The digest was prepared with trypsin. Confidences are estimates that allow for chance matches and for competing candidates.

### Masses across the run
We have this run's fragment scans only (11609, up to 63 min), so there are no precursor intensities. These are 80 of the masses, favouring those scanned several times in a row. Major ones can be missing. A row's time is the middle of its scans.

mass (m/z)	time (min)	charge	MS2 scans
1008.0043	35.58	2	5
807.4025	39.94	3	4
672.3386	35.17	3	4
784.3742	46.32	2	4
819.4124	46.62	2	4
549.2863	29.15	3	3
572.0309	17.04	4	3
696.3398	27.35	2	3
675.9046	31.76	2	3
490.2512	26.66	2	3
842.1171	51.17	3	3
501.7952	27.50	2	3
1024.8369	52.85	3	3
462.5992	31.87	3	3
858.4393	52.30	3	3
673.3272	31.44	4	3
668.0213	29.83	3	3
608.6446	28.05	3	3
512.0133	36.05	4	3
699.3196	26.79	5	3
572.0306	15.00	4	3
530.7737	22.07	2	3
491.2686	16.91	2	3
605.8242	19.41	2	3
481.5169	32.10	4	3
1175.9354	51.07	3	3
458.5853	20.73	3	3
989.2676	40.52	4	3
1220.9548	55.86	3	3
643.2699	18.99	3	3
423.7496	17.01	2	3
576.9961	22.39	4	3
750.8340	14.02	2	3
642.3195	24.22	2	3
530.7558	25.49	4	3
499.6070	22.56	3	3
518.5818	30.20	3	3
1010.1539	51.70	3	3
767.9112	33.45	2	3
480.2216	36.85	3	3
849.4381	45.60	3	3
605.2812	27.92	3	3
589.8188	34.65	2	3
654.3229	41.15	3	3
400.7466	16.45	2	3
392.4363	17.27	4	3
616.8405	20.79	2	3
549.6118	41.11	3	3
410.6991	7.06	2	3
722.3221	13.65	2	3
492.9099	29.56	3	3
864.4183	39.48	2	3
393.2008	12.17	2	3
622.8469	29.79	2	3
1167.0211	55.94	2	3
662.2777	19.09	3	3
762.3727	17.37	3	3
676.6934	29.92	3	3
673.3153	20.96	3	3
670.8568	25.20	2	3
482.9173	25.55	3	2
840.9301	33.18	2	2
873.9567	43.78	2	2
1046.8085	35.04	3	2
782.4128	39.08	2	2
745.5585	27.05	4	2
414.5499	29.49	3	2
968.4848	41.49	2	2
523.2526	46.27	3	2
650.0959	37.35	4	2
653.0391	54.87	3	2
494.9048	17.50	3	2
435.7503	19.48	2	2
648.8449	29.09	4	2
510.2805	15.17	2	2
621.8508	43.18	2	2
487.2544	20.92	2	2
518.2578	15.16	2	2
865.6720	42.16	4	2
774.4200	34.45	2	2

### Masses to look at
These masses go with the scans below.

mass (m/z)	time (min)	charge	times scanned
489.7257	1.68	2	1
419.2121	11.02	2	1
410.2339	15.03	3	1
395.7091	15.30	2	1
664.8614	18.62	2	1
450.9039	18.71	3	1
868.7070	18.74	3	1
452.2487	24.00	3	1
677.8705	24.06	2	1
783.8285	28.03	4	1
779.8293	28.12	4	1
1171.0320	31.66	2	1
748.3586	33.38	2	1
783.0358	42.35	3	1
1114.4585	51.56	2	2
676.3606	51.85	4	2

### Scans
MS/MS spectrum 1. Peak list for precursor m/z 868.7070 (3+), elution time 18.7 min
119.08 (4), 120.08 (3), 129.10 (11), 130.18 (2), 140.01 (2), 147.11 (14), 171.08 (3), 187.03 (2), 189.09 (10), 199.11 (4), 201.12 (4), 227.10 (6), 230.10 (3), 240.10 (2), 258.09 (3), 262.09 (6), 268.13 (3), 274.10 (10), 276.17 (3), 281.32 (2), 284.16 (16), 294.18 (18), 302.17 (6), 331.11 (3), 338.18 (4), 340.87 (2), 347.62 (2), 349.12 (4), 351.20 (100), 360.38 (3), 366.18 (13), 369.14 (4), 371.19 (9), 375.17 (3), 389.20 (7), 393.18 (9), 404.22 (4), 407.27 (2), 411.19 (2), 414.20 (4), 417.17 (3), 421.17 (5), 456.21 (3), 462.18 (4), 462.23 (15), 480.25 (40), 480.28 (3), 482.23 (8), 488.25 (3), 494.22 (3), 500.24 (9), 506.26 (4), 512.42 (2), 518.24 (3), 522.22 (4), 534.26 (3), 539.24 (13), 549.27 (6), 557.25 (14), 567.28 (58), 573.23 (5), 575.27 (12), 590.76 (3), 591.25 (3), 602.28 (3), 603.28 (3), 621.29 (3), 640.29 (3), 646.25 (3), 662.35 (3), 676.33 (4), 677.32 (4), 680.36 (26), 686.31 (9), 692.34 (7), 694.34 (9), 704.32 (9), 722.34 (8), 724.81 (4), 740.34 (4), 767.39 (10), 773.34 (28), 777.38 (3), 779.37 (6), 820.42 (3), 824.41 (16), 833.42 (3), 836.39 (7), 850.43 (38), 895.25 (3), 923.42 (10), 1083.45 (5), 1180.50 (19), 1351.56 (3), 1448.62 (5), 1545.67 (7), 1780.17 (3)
ID: TC[+57.0215]SAPEPSTQPPGNPC[+57.0215]SGSPYEQR
Confidence: probable
Lower-ranked matches: none in contention
Peaks accounted for:
m/z 692.34: y(5)
m/z 779.37: y(6)
m/z 836.39: y(7)
m/z 923.42: y(8)
m/z 1083.45: y(9)
m/z 1180.50: y(10)
m/z 590.76: y(10)^2+
m/z 1351.56: y(12)
m/z 1448.62: y(13)
m/z 724.81: y(13)^2+
m/z 1545.67: y(14)
m/z 773.34: y(14)^2+
m/z 262.09: b(2)
m/z 349.12: b(3)
m/z 646.25: b(6)
m/z 331.11: b(3)-H2O

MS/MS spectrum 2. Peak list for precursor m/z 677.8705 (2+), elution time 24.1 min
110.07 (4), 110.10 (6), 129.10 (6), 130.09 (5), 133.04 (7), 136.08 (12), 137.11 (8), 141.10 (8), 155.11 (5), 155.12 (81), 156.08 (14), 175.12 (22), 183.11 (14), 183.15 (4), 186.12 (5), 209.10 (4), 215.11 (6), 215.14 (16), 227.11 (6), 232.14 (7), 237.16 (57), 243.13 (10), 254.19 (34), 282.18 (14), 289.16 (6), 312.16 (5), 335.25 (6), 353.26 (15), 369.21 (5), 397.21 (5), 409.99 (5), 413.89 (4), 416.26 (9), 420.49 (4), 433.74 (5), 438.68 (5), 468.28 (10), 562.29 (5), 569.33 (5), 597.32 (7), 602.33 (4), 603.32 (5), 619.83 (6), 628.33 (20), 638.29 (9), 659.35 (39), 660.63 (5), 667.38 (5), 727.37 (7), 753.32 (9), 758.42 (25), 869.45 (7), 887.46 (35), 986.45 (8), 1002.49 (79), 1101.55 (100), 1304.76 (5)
ID: [+26.0157]-VKVDEVGGEALGR
Confidence: probable
Lower-ranked matches: none in contention
Peaks accounted for:
m/z 175.12: y(1)
m/z 232.14: y(2)
m/z 416.26: y(4)
m/z 602.33: y(6)
m/z 659.35: y(7)
m/z 758.42: y(8)
m/z 887.46: y(9)
m/z 1002.49: y(10)
m/z 1101.55: y(11)
m/z 254.19: b(2)
m/z 353.26: b(3)
m/z 468.28: b(4)
m/z 597.32: b(5)
m/z 215.11: y(2)-NH3
m/z 869.45: y(9)-H2O
m/z 237.16: b(2)-NH3
m/z 335.25: b(3)-H2O
m/z 397.21: b(8)-NH3^2+
m/z 569.33: a(5)

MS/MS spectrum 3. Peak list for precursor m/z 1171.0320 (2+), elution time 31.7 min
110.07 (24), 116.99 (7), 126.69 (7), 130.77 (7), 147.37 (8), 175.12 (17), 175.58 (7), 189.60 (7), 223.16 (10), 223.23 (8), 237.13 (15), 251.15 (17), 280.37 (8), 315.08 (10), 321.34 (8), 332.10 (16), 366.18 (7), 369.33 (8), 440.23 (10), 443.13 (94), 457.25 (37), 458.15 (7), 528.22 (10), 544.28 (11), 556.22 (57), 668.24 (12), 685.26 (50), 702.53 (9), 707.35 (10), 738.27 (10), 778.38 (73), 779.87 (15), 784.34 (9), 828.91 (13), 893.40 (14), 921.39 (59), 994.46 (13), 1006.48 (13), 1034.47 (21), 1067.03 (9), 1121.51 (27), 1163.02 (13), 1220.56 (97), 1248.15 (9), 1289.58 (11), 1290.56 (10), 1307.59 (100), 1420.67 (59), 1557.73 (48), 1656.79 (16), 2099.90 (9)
ID: C[+57.0215]GNQ[-17.0265]LEVHLSPETDAYSPGQR
Confidence: likely
Lower-ranked matches: C[+57.0215]GN[-17.0265]QLEVHLSPETDAYSPGQR (unlikely)
Peaks accounted for, assuming the first:
m/z 175.12: y(1)
m/z 457.25: y(4)
m/z 544.28: y(5)
m/z 707.35: y(6)
m/z 778.38: y(7)
m/z 994.46: y(9)
m/z 1220.56: y(11)
m/z 1307.59: y(12)
m/z 1420.67: y(13)
m/z 1557.73: y(14)
m/z 1656.79: y(15)
m/z 828.91: y(15)^2+
m/z 332.10: b(3)
m/z 443.13: b(4)
m/z 556.22: b(5)
m/z 685.26: b(6)
m/z 784.34: b(7)
m/z 921.39: b(8)
m/z 1034.47: b(9)
m/z 1121.51: b(10)
m/z 440.23: y(4)-NH3
m/z 1289.58: y(12)-H2O
m/z 1290.56: y(12)-NH3
m/z 315.08: b(3)-NH3
m/z 668.24: b(6)-NH3
m/z 528.22: a(5)
m/z 893.40: a(8)
m/z 1006.48: a(9)
m/z 223.16: internal HL-CO
m/z 237.13: internal VH
m/z 251.15: internal HL
m/z 366.18: internal EVH
m/z 110.07: immonium H

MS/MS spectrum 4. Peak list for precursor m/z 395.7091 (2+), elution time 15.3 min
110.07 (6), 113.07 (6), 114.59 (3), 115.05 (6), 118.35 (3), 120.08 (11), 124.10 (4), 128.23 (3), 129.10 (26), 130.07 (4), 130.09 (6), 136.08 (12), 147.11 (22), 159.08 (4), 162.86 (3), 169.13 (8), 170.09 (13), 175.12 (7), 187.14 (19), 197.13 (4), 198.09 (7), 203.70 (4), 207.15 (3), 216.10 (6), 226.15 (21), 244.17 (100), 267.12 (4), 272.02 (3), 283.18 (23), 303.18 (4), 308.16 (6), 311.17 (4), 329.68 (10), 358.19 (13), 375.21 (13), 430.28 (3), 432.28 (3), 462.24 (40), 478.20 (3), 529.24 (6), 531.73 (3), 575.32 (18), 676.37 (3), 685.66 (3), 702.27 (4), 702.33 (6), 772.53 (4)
ID: GGTLSMPK
Confidence: confident
Lower-ranked matches: none in contention
Peaks accounted for:
m/z 147.11: y(1)
m/z 244.17: y(2)
m/z 375.21: y(3)
m/z 462.24: y(4)
m/z 575.32: y(5)
m/z 676.37: y(6)
m/z 115.05: b(2)
m/z 216.10: b(3)
m/z 129.10: y(1)-H2O
m/z 130.09: y(1)-NH3
m/z 226.15: y(2)-H2O
m/z 329.68: y(6)-H2O^2+
m/z 358.19: y(7)-H2O^2+
m/z 198.09: b(3)-H2O
m/z 311.17: b(4)-H2O
m/z 529.24: b(6)-H2O
m/z 159.08: internal GT

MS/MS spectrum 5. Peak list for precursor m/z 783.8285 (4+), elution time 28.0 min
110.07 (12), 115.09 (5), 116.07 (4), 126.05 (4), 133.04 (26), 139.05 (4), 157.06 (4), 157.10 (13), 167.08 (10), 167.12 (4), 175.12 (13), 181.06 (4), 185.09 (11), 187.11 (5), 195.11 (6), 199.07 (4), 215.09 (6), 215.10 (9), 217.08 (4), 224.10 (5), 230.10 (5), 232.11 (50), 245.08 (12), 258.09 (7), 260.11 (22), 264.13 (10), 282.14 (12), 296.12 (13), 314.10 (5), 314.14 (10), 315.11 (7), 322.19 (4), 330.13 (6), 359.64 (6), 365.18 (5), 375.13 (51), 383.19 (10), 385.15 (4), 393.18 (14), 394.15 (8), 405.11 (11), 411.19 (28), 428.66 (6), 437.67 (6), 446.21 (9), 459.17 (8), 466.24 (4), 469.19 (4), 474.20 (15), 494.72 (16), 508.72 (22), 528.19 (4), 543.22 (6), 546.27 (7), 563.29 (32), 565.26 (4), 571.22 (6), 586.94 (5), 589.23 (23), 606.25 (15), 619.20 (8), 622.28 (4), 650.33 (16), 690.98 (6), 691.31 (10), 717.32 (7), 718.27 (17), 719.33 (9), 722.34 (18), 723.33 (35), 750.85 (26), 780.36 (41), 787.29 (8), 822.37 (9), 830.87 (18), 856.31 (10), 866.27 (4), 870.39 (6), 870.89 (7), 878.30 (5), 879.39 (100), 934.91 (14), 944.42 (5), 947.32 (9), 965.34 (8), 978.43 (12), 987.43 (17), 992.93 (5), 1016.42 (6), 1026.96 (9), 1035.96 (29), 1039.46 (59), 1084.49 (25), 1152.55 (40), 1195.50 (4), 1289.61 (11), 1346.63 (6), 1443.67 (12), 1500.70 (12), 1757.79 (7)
ID: unassigned

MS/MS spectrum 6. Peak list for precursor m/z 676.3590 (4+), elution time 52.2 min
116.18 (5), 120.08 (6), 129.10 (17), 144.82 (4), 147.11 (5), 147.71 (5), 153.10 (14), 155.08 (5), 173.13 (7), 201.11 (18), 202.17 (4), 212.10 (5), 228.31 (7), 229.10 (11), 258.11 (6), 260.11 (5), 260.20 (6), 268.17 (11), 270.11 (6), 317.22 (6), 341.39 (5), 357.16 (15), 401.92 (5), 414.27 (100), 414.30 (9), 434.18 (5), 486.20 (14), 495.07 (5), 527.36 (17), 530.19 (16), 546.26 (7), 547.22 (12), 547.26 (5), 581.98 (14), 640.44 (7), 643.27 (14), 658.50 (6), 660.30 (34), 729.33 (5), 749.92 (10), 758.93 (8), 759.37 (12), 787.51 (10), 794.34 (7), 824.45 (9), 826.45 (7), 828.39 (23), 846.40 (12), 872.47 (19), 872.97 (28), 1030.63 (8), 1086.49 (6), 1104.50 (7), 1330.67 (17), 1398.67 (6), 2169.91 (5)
ID: NPN[+0.9840]GYLVSIPMQELDDKFIIPGLK
Confidence: probable
Lower-ranked matches: none in contention
Peaks accounted for:
m/z 147.11: y(1)
m/z 260.20: y(2)
m/z 317.22: y(3)
m/z 414.27: y(4)
m/z 527.36: y(5)
m/z 640.44: y(6)
m/z 787.51: y(7)
m/z 1030.63: y(9)
m/z 872.47: y(15)^2+
m/z 581.98: y(15)^3+
m/z 212.10: b(2)
m/z 547.22: b(5)
m/z 660.30: b(6)
m/z 759.37: b(7)
m/z 846.40: b(8)
m/z 129.10: y(1)-H2O
m/z 749.92: y(13)-NH3^2+
m/z 530.19: b(5)-NH3
m/z 643.27: b(6)-NH3
m/z 828.39: b(8)-H2O
m/z 155.08: internal PG
m/z 201.11: internal PM-CO
m/z 229.10: internal PM
m/z 258.11: internal QE
m/z 260.11: internal MQ
m/z 268.17: internal IPG
m/z 270.11: internal PN[+0.9840]G
m/z 357.16: internal PMQ
m/z 486.20: internal PMQE
m/z 546.26: internal PN[+0.9840]GYL
m/z 120.08: immonium F
m/z 872.97: y(15)^2+ 13C

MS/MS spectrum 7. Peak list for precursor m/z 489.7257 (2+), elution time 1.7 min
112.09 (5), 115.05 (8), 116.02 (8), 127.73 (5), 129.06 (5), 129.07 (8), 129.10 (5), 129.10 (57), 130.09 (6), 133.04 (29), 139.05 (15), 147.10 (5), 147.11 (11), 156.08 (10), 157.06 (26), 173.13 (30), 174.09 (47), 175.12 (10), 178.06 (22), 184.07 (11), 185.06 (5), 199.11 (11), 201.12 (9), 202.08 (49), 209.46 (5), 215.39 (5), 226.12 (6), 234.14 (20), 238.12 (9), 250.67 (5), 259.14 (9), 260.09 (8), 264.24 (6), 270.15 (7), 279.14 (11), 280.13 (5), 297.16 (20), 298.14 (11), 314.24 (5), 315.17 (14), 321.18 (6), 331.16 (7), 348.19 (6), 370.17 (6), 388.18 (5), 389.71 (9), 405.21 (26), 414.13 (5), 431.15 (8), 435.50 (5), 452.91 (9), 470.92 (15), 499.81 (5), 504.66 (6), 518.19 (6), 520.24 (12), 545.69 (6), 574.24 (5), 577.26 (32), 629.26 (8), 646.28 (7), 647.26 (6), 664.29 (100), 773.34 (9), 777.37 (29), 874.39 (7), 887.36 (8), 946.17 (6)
ID: NSLSGDGNSK
Confidence: confident
Lower-ranked matches: none in contention
Peaks accounted for:
m/z 147.11: y(1)
m/z 234.14: y(2)
m/z 348.19: y(3)
m/z 405.21: y(4)
m/z 520.24: y(5)
m/z 577.26: y(6)
m/z 664.29: y(7)
m/z 777.37: y(8)
m/z 202.08: b(2)
m/z 315.17: b(3)
m/z 574.24: b(6)
m/z 129.10: y(1)-H2O
m/z 130.09: y(1)-NH3
m/z 331.16: y(3)-NH3
m/z 388.18: y(4)-NH3
m/z 280.13: y(6)-H2O^2+
m/z 646.28: y(7)-H2O
m/z 647.26: y(7)-NH3
m/z 184.07: b(2)-H2O
m/z 185.06: b(2)-NH3
m/z 297.16: b(3)-H2O
m/z 298.14: b(3)-NH3
m/z 174.09: a(2)
m/z 173.13: internal SL-CO
m/z 201.12: internal SL
m/z 260.09: internal SGD

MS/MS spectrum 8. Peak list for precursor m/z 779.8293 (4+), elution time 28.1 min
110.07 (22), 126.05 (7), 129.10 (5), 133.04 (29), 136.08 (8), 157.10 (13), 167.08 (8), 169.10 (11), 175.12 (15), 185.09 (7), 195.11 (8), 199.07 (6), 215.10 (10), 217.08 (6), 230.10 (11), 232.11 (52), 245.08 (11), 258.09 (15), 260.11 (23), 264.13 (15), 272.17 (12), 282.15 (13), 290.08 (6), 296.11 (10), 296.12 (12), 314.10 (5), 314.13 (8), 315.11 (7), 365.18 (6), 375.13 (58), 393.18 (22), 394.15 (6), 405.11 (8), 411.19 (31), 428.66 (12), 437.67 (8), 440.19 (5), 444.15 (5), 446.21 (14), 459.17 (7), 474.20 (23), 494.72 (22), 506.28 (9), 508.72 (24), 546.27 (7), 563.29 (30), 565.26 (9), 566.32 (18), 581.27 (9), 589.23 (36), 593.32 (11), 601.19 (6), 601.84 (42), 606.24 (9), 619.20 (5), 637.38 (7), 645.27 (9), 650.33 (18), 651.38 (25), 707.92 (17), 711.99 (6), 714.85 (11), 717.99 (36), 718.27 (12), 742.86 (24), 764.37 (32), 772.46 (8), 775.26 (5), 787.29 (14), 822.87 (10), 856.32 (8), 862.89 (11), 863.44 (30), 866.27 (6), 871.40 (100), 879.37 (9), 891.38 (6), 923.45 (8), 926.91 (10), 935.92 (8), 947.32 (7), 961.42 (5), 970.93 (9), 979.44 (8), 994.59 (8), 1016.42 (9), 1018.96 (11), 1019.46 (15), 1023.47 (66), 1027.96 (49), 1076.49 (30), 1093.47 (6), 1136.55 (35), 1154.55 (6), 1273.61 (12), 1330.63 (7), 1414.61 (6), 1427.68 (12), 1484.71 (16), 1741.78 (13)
ID: C[+57.0215]VDVDEC[+57.0215]SPPSEPC[+57.0215]GPGHLC[+57.0215]VNSPGSFR
Confidence: confident
Lower-ranked matches: none in contention
Peaks accounted for:
m/z 175.12: y(1)
m/z 563.29: y(5)
m/z 650.33: y(6)
m/z 764.37: y(7)
m/z 863.44: y(8)
m/z 1023.47: y(9)
m/z 1136.55: y(10)
m/z 1273.61: y(11)
m/z 1330.63: y(12)
m/z 1427.68: y(13)
m/z 1484.71: y(14)
m/z 742.86: y(14)^2+
m/z 822.87: y(15)^2+
m/z 1741.78: y(16)
m/z 871.40: y(16)^2+
m/z 581.27: y(16)^3+
m/z 935.92: y(17)^2+
m/z 979.44: y(18)^2+
m/z 1027.96: y(19)^2+
m/z 1076.49: y(20)^2+
m/z 717.99: y(20)^3+
m/z 260.11: b(2)
m/z 375.13: b(3)
m/z 474.20: b(4)
m/z 589.23: b(5)
m/z 718.27: b(6)
m/z 546.27: y(5)-NH3
m/z 926.91: y(17)-H2O^2+
m/z 1018.96: y(19)-H2O^2+
m/z 1019.46: y(19)-NH3^2+
m/z 947.32: b(8)-H2O
m/z 133.04: a(1)
m/z 232.11: a(2)
m/z 446.21: a(4)
m/z 157.10: internal SP-CO
m/z 167.08: internal SP-H2O
m/z 185.09: internal SP
m/z 195.11: internal PP
m/z 199.07: internal SE-H2O
m/z 215.10: internal VD
m/z 217.08: internal SE
m/z 230.10: internal PC[+57.0215]-CO
m/z 245.08: internal DE
m/z 258.09: internal PC[+57.0215]
m/z 264.13: internal SPP-H2O
m/z 282.15: internal SPP
m/z 290.08: internal EC[+57.0215]
m/z 296.12: internal PSE-H2O
m/z 314.13: internal PSE
m/z 315.11: internal PC[+57.0215]G
m/z 405.11: internal DEC[+57.0215]
m/z 411.19: internal PPSE
m/z 444.15: internal EPC[+57.0215]G
m/z 459.17: internal DVDE
m/z 606.24: internal PC[+57.0215]GPGH
m/z 110.07: immonium H

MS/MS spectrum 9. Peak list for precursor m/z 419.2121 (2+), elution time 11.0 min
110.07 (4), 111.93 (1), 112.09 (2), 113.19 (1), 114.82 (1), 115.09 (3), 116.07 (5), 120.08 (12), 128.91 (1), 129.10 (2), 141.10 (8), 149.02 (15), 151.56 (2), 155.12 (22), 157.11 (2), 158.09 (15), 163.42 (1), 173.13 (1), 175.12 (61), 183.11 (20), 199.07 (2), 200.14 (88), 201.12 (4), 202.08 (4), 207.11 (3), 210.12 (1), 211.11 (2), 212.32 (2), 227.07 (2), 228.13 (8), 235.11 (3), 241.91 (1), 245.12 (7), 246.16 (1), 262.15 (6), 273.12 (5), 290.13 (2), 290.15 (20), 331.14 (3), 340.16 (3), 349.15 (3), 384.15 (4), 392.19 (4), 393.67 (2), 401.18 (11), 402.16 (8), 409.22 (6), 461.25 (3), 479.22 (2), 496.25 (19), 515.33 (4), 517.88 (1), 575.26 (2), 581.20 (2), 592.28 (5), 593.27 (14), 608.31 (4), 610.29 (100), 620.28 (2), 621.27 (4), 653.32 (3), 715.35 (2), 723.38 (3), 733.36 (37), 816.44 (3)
ID: NINSFSR
Confidence: probable
Lower-ranked matches: none in contention
Peaks accounted for:
m/z 175.12: y(1)
m/z 262.15: y(2)
m/z 409.22: y(3)
m/z 496.25: y(4)
m/z 610.29: y(5)
m/z 723.38: y(6)
m/z 228.13: b(2)
m/z 157.11: y(1)-H2O
m/z 158.09: y(1)-NH3
m/z 245.12: y(2)-NH3
m/z 392.19: y(3)-NH3
m/z 479.22: y(4)-NH3
m/z 592.28: y(5)-H2O
m/z 593.27: y(5)-NH3
m/z 210.12: b(2)-H2O
m/z 211.11: b(2)-NH3
m/z 200.14: a(2)
m/z 202.08: internal NS
m/z 207.11: internal SF-CO
m/z 235.11: internal SF
m/z 331.14: internal NSF-H2O
m/z 349.15: internal NSF
m/z 112.09: immonium R-NH3
m/z 120.08: immonium F

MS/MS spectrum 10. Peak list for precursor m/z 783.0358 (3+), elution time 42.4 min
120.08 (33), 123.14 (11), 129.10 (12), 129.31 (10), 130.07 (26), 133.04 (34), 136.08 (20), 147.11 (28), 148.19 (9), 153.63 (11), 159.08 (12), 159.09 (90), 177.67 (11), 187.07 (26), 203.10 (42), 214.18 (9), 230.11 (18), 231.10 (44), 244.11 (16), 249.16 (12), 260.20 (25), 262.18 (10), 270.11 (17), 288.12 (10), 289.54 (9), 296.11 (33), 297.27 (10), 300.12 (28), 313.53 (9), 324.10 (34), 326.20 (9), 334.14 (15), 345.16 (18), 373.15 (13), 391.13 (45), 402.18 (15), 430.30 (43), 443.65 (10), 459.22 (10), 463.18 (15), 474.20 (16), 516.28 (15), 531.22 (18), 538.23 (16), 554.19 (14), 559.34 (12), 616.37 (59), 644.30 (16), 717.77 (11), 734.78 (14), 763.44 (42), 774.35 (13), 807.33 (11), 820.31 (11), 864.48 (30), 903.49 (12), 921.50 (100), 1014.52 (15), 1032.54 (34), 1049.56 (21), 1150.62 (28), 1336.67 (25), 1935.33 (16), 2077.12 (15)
ID: TEC[+57.0215]YITGWGETQGTFGEGLLK
Confidence: confident
Lower-ranked matches: none in contention
Peaks accounted for:
m/z 147.11: y(1)
m/z 260.20: y(2)
m/z 430.30: y(4)
m/z 559.34: y(5)
m/z 616.37: y(6)
m/z 763.44: y(7)
m/z 864.48: y(8)
m/z 921.50: y(9)
m/z 1049.56: y(10)
m/z 1150.62: y(11)
m/z 1336.67: y(13)
m/z 231.10: b(2)
m/z 391.13: b(3)
m/z 554.19: b(4)
m/z 129.10: y(1)-H2O
m/z 903.49: y(9)-H2O
m/z 1032.54: y(10)-NH3
m/z 516.28: y(10)-H2O^2+
m/z 807.33: b(7)-H2O
m/z 203.10: a(2)
m/z 159.08: internal TG
m/z 187.07: internal GE
m/z 230.11: internal TQ
m/z 244.11: internal GW
m/z 270.11: internal GET-H2O
m/z 288.12: internal GET
m/z 296.11: internal C[+57.0215]Y-CO
m/z 324.10: internal C[+57.0215]Y
m/z 334.14: internal FGE
m/z 345.16: internal TGW
m/z 373.15: internal WGE
m/z 402.18: internal TGWG
m/z 474.20: internal WGET
m/z 538.23: internal C[+57.0215]YIT
m/z 120.08: immonium F
m/z 133.04: immonium C(cam)
m/z 136.08: immonium Y
m/z 159.09: immonium W

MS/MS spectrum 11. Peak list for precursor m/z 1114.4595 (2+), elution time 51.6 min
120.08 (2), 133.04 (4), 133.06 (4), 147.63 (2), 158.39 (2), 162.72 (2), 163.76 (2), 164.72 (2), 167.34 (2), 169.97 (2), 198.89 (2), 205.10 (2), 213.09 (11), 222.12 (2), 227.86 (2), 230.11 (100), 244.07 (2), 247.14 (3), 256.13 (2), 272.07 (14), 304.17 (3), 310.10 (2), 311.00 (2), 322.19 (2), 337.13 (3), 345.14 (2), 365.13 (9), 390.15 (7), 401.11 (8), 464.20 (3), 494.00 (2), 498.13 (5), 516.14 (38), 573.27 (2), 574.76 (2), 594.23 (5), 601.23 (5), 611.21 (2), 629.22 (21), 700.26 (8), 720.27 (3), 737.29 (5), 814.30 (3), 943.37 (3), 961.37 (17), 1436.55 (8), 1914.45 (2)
ID: [-17.0265]-QC[+57.0215]EDLANFTENMVVFGC[+57.0215]PN
Confidence: confident
Lower-ranked matches: none in contention
Peaks accounted for:
m/z 133.06: y(1)
m/z 230.11: y(2)
m/z 390.15: y(3)
m/z 594.23: y(5)
m/z 272.07: b(2)
m/z 401.11: b(3)
m/z 516.14: b(4)
m/z 629.22: b(5)
m/z 700.26: b(6)
m/z 814.30: b(7)
m/z 961.37: b(8)
m/z 1436.55: b(12)
m/z 213.09: y(2)-NH3
m/z 498.13: b(4)-H2O
m/z 611.21: b(5)-H2O
m/z 943.37: b(8)-H2O
m/z 244.07: a(2)
m/z 601.23: a(5)
m/z 205.10: internal FG
m/z 247.14: internal VF
m/z 304.17: internal VFG
m/z 345.14: internal TEN
m/z 365.13: internal FGC[+57.0215]
m/z 464.20: internal VFGC[+57.0215]
m/z 120.08: immonium F
m/z 133.04: immonium C(cam)

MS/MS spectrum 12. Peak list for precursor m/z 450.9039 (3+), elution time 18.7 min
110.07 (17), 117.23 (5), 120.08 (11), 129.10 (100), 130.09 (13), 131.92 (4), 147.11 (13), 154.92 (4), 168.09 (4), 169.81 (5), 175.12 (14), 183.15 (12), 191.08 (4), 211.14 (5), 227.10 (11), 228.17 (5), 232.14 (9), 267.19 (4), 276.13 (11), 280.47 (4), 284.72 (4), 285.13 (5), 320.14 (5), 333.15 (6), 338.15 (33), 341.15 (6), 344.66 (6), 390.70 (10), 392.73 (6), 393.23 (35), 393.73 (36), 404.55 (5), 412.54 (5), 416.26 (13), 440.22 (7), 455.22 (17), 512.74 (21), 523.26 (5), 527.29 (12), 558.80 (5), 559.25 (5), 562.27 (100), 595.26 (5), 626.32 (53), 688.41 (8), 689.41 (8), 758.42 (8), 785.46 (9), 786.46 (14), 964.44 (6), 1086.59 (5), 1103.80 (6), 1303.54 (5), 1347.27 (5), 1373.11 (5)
Relative to scan 2, this peptide measures about 4.04 Da lighter. Recurring here: scan 2's y(1), y(2) and y(4).
ID: VKVDEVGGEALGR, carrying a sodium ion in place of a proton (+21.982 Da) at an undetermined site
Confidence: probable
Lower-ranked matches: none in contention
Peaks accounted for:
m/z 175.12: y(1)
m/z 232.14: y(2)
m/z 416.26: y(4)
m/z 390.70: y(8)^2+
m/z 455.22: y(9)^2+
m/z 512.74: y(10)^2+
m/z 562.27: y(11)^2+
m/z 626.32: y(12)^2+
m/z 228.17: b(2)
m/z 211.14: b(2)-NH3

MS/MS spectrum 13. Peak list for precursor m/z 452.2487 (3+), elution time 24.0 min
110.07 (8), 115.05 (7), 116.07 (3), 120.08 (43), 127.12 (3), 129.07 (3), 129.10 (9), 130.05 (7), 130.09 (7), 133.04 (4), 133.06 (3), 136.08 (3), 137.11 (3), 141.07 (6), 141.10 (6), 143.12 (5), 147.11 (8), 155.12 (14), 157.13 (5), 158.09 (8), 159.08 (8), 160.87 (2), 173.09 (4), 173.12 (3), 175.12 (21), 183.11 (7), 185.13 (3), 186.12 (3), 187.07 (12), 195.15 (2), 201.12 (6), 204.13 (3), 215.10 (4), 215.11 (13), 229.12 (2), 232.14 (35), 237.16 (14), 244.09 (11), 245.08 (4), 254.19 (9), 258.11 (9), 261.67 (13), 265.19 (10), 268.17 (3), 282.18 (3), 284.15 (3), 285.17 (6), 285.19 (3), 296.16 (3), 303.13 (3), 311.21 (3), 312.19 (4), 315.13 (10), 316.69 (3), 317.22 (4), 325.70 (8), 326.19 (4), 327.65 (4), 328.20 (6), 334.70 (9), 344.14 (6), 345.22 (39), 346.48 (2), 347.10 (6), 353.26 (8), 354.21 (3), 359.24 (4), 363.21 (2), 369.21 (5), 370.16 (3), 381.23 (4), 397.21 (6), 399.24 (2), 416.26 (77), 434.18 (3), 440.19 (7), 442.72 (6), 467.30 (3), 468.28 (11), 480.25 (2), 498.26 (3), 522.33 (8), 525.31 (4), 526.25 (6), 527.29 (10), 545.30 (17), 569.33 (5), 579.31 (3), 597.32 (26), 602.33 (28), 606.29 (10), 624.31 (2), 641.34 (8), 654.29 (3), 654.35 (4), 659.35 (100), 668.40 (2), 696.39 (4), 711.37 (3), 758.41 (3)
The same neutral mass as scan 2, at another charge and at about the same time. Shared peaks include scan 2's b(4), b(5), y(1), y(2), y(4), y(6), y(7) and y(8).
ID: [+26.0157]-VKVDEVGGEALGR
Confidence: probable
Lower-ranked matches: none in contention
Peaks accounted for:
m/z 175.12: y(1)
m/z 232.14: y(2)
m/z 345.22: y(3)
m/z 173.12: y(3)^2+
m/z 416.26: y(4)
m/z 545.30: y(5)
m/z 602.33: y(6)
m/z 659.35: y(7)
m/z 758.41: y(8)
m/z 254.19: b(2)
m/z 353.26: b(3)
m/z 468.28: b(4)
m/z 597.32: b(5)
m/z 696.39: b(6)
m/z 158.09: y(1)-NH3
m/z 215.11: y(2)-NH3
m/z 328.20: y(3)-NH3
m/z 399.24: y(4)-NH3
m/z 527.29: y(5)-H2O
m/z 641.34: y(7)-H2O
m/z 237.16: b(2)-NH3
m/z 579.31: b(5)-H2O
m/z 397.21: b(8)-NH3^2+
m/z 569.33: a(5)
m/z 668.40: a(6)
m/z 115.05: internal GG
m/z 157.13: internal AL-CO
m/z 159.08: internal GE-CO
m/z 185.13: internal AL
m/z 187.07: internal GE
m/z 201.12: internal EV-CO
m/z 215.10: internal VD
m/z 229.12: internal EV
m/z 244.09: internal GGE
m/z 245.08: internal DE
m/z 258.11: internal GEA
m/z 315.13: internal GGEA
m/z 344.14: internal VDE

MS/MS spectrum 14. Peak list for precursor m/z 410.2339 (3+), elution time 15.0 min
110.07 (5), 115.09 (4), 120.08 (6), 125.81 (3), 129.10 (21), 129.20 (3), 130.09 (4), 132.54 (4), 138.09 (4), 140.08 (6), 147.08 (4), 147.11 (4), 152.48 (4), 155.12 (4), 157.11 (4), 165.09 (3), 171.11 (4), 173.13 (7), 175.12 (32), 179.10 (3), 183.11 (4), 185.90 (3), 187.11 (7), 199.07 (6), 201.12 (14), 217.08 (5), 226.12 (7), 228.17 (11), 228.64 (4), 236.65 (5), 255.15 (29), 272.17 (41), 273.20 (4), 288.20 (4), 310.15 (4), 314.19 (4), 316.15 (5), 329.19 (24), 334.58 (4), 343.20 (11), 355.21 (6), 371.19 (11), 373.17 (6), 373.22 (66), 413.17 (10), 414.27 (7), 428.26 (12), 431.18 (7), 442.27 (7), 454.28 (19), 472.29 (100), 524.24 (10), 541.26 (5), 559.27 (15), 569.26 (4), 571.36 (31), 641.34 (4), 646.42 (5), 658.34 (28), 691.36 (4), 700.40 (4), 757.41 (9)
ID: VKDVSEVVTPR
Confidence: confident
Lower-ranked matches: none in contention
Peaks accounted for:
m/z 175.12: y(1)
m/z 272.17: y(2)
m/z 373.22: y(3)
m/z 472.29: y(4)
m/z 236.65: y(4)^2+
m/z 571.36: y(5)
m/z 700.40: y(6)
m/z 228.17: b(2)
m/z 343.20: b(3)
m/z 442.27: b(4)
m/z 658.34: b(6)
m/z 757.41: b(7)
m/z 157.11: y(1)-H2O
m/z 255.15: y(2)-NH3
m/z 355.21: y(3)-H2O
m/z 454.28: y(4)-H2O
m/z 414.27: a(4)
m/z 173.13: internal VT-CO
m/z 183.11: internal VT-H2O
m/z 187.11: internal VS
m/z 199.07: internal SE-H2O
m/z 201.12: internal VT
m/z 217.08: internal SE
m/z 316.15: internal VSE
m/z 431.18: internal DVSE

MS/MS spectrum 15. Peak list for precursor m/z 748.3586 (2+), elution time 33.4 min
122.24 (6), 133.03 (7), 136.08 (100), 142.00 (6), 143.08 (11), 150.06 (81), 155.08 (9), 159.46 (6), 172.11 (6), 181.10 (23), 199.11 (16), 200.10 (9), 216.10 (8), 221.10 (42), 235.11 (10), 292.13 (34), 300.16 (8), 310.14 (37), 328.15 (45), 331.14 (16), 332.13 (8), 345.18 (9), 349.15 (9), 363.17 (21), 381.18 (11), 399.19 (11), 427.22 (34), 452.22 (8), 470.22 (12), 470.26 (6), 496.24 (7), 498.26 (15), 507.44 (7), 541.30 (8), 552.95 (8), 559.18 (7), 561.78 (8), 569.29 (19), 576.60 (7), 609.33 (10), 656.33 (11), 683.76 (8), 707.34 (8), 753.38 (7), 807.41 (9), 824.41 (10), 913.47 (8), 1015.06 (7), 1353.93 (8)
ID: AAPTEVSLGSAYQAM
Confidence: confident
Lower-ranked matches: none in contention
Peaks accounted for:
m/z 150.06: y(1)
m/z 221.10: y(2)
m/z 349.15: y(3)
m/z 143.08: b(2)
m/z 470.22: b(5)
m/z 569.29: b(6)
m/z 656.33: b(7)
m/z 913.47: b(10)
m/z 331.14: y(3)-H2O
m/z 332.13: y(3)-NH3
m/z 452.22: b(5)-H2O
m/z 541.30: a(6)
m/z 216.10: internal GSA
m/z 310.14: internal PTE-H2O
m/z 328.15: internal PTE
m/z 345.18: internal SLGS
m/z 363.17: internal AYQ
m/z 399.19: internal APTE
m/z 427.22: internal PTEV
m/z 136.08: immonium Y

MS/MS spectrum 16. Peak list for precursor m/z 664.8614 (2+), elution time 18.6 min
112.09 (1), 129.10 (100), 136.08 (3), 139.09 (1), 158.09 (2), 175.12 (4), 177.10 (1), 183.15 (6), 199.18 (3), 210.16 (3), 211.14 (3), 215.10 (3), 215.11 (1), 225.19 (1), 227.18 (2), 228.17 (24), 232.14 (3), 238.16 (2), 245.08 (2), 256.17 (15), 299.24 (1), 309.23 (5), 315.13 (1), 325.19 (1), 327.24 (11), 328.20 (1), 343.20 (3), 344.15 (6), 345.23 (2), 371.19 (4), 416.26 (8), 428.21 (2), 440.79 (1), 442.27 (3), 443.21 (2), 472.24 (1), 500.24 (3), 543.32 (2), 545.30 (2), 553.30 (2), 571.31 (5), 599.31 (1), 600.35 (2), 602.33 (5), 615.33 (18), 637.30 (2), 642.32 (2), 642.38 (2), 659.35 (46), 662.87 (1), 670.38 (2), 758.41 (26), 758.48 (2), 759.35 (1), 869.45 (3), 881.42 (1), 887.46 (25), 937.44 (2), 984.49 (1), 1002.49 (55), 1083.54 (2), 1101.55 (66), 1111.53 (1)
Against scan 12, the neutral mass is about 21.98 Da lighter. Recurring here: scan 12's b(2), y(1), y(2) and y(4). Moved by the same mass, divided by the ion's charge: scan 12's y(12)^2+ to 615.33.
ID: VKVDEVGGEALGR
Confidence: confident
Lower-ranked matches: none in contention
Peaks accounted for:
m/z 175.12: y(1)
m/z 232.14: y(2)
m/z 345.23: y(3)
m/z 416.26: y(4)
m/z 545.30: y(5)
m/z 602.33: y(6)
m/z 659.35: y(7)
m/z 758.41: y(8)
m/z 887.46: y(9)
m/z 1002.49: y(10)
m/z 1101.55: y(11)
m/z 615.33: y(12)^2+
m/z 228.17: b(2)
m/z 327.24: b(3)
m/z 442.27: b(4)
m/z 571.31: b(5)
m/z 670.38: b(6)
m/z 158.09: y(1)-NH3
m/z 215.11: y(2)-NH3
m/z 328.20: y(3)-NH3
m/z 642.32: y(7)-NH3
m/z 869.45: y(9)-H2O
m/z 1083.54: y(11)-H2O
m/z 210.16: b(2)-H2O
m/z 211.14: b(2)-NH3
m/z 309.23: b(3)-H2O
m/z 553.30: b(5)-H2O
m/z 299.24: a(3)
m/z 543.32: a(5)
m/z 642.38: a(6)
m/z 215.10: internal VD
m/z 245.08: internal DE
m/z 315.13: internal GGEA
m/z 343.20: internal KVD
m/z 344.15: internal VDE
m/z 371.19: internal GEAL
m/z 443.21: internal VDEV
m/z 472.24: internal KVDE
m/z 112.09: immonium R-NH3

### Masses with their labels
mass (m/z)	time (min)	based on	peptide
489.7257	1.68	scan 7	NSLSGDGNSK
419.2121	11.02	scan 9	NINSFSR
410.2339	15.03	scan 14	VKDVSEVVTPR
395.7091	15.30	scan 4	GGTLSMPK
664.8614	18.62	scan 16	VKVDEVGGEALGR
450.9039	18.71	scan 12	VKVDEVGGEALGR and a sodium ion in place of a proton (+21.982 Da), position not fixed by the fragments
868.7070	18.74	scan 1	TC[+57.0215]SAPEPSTQPPGNPC[+57.0215]SGSPYEQR
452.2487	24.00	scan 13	[+26.0157]-VKVDEVGGEALGR
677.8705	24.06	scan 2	[+26.0157]-VKVDEVGGEALGR
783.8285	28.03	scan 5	no label
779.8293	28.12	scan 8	C[+57.0215]VDVDEC[+57.0215]SPPSEPC[+57.0215]GPGHLC[+57.0215]VNSPGSFR
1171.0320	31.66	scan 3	C[+57.0215]GNQ[-17.0265]LEVHLSPETDAYSPGQR (uncertain)
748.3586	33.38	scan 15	AAPTEVSLGSAYQAM
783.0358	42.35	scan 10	TEC[+57.0215]YITGWGETQGTFGEGLLK
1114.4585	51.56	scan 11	[-17.0265]-QC[+57.0215]EDLANFTENMVVFGC[+57.0215]PN
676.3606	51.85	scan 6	NPN[+0.9840]GYLVSIPMQELDDKFIIPGLK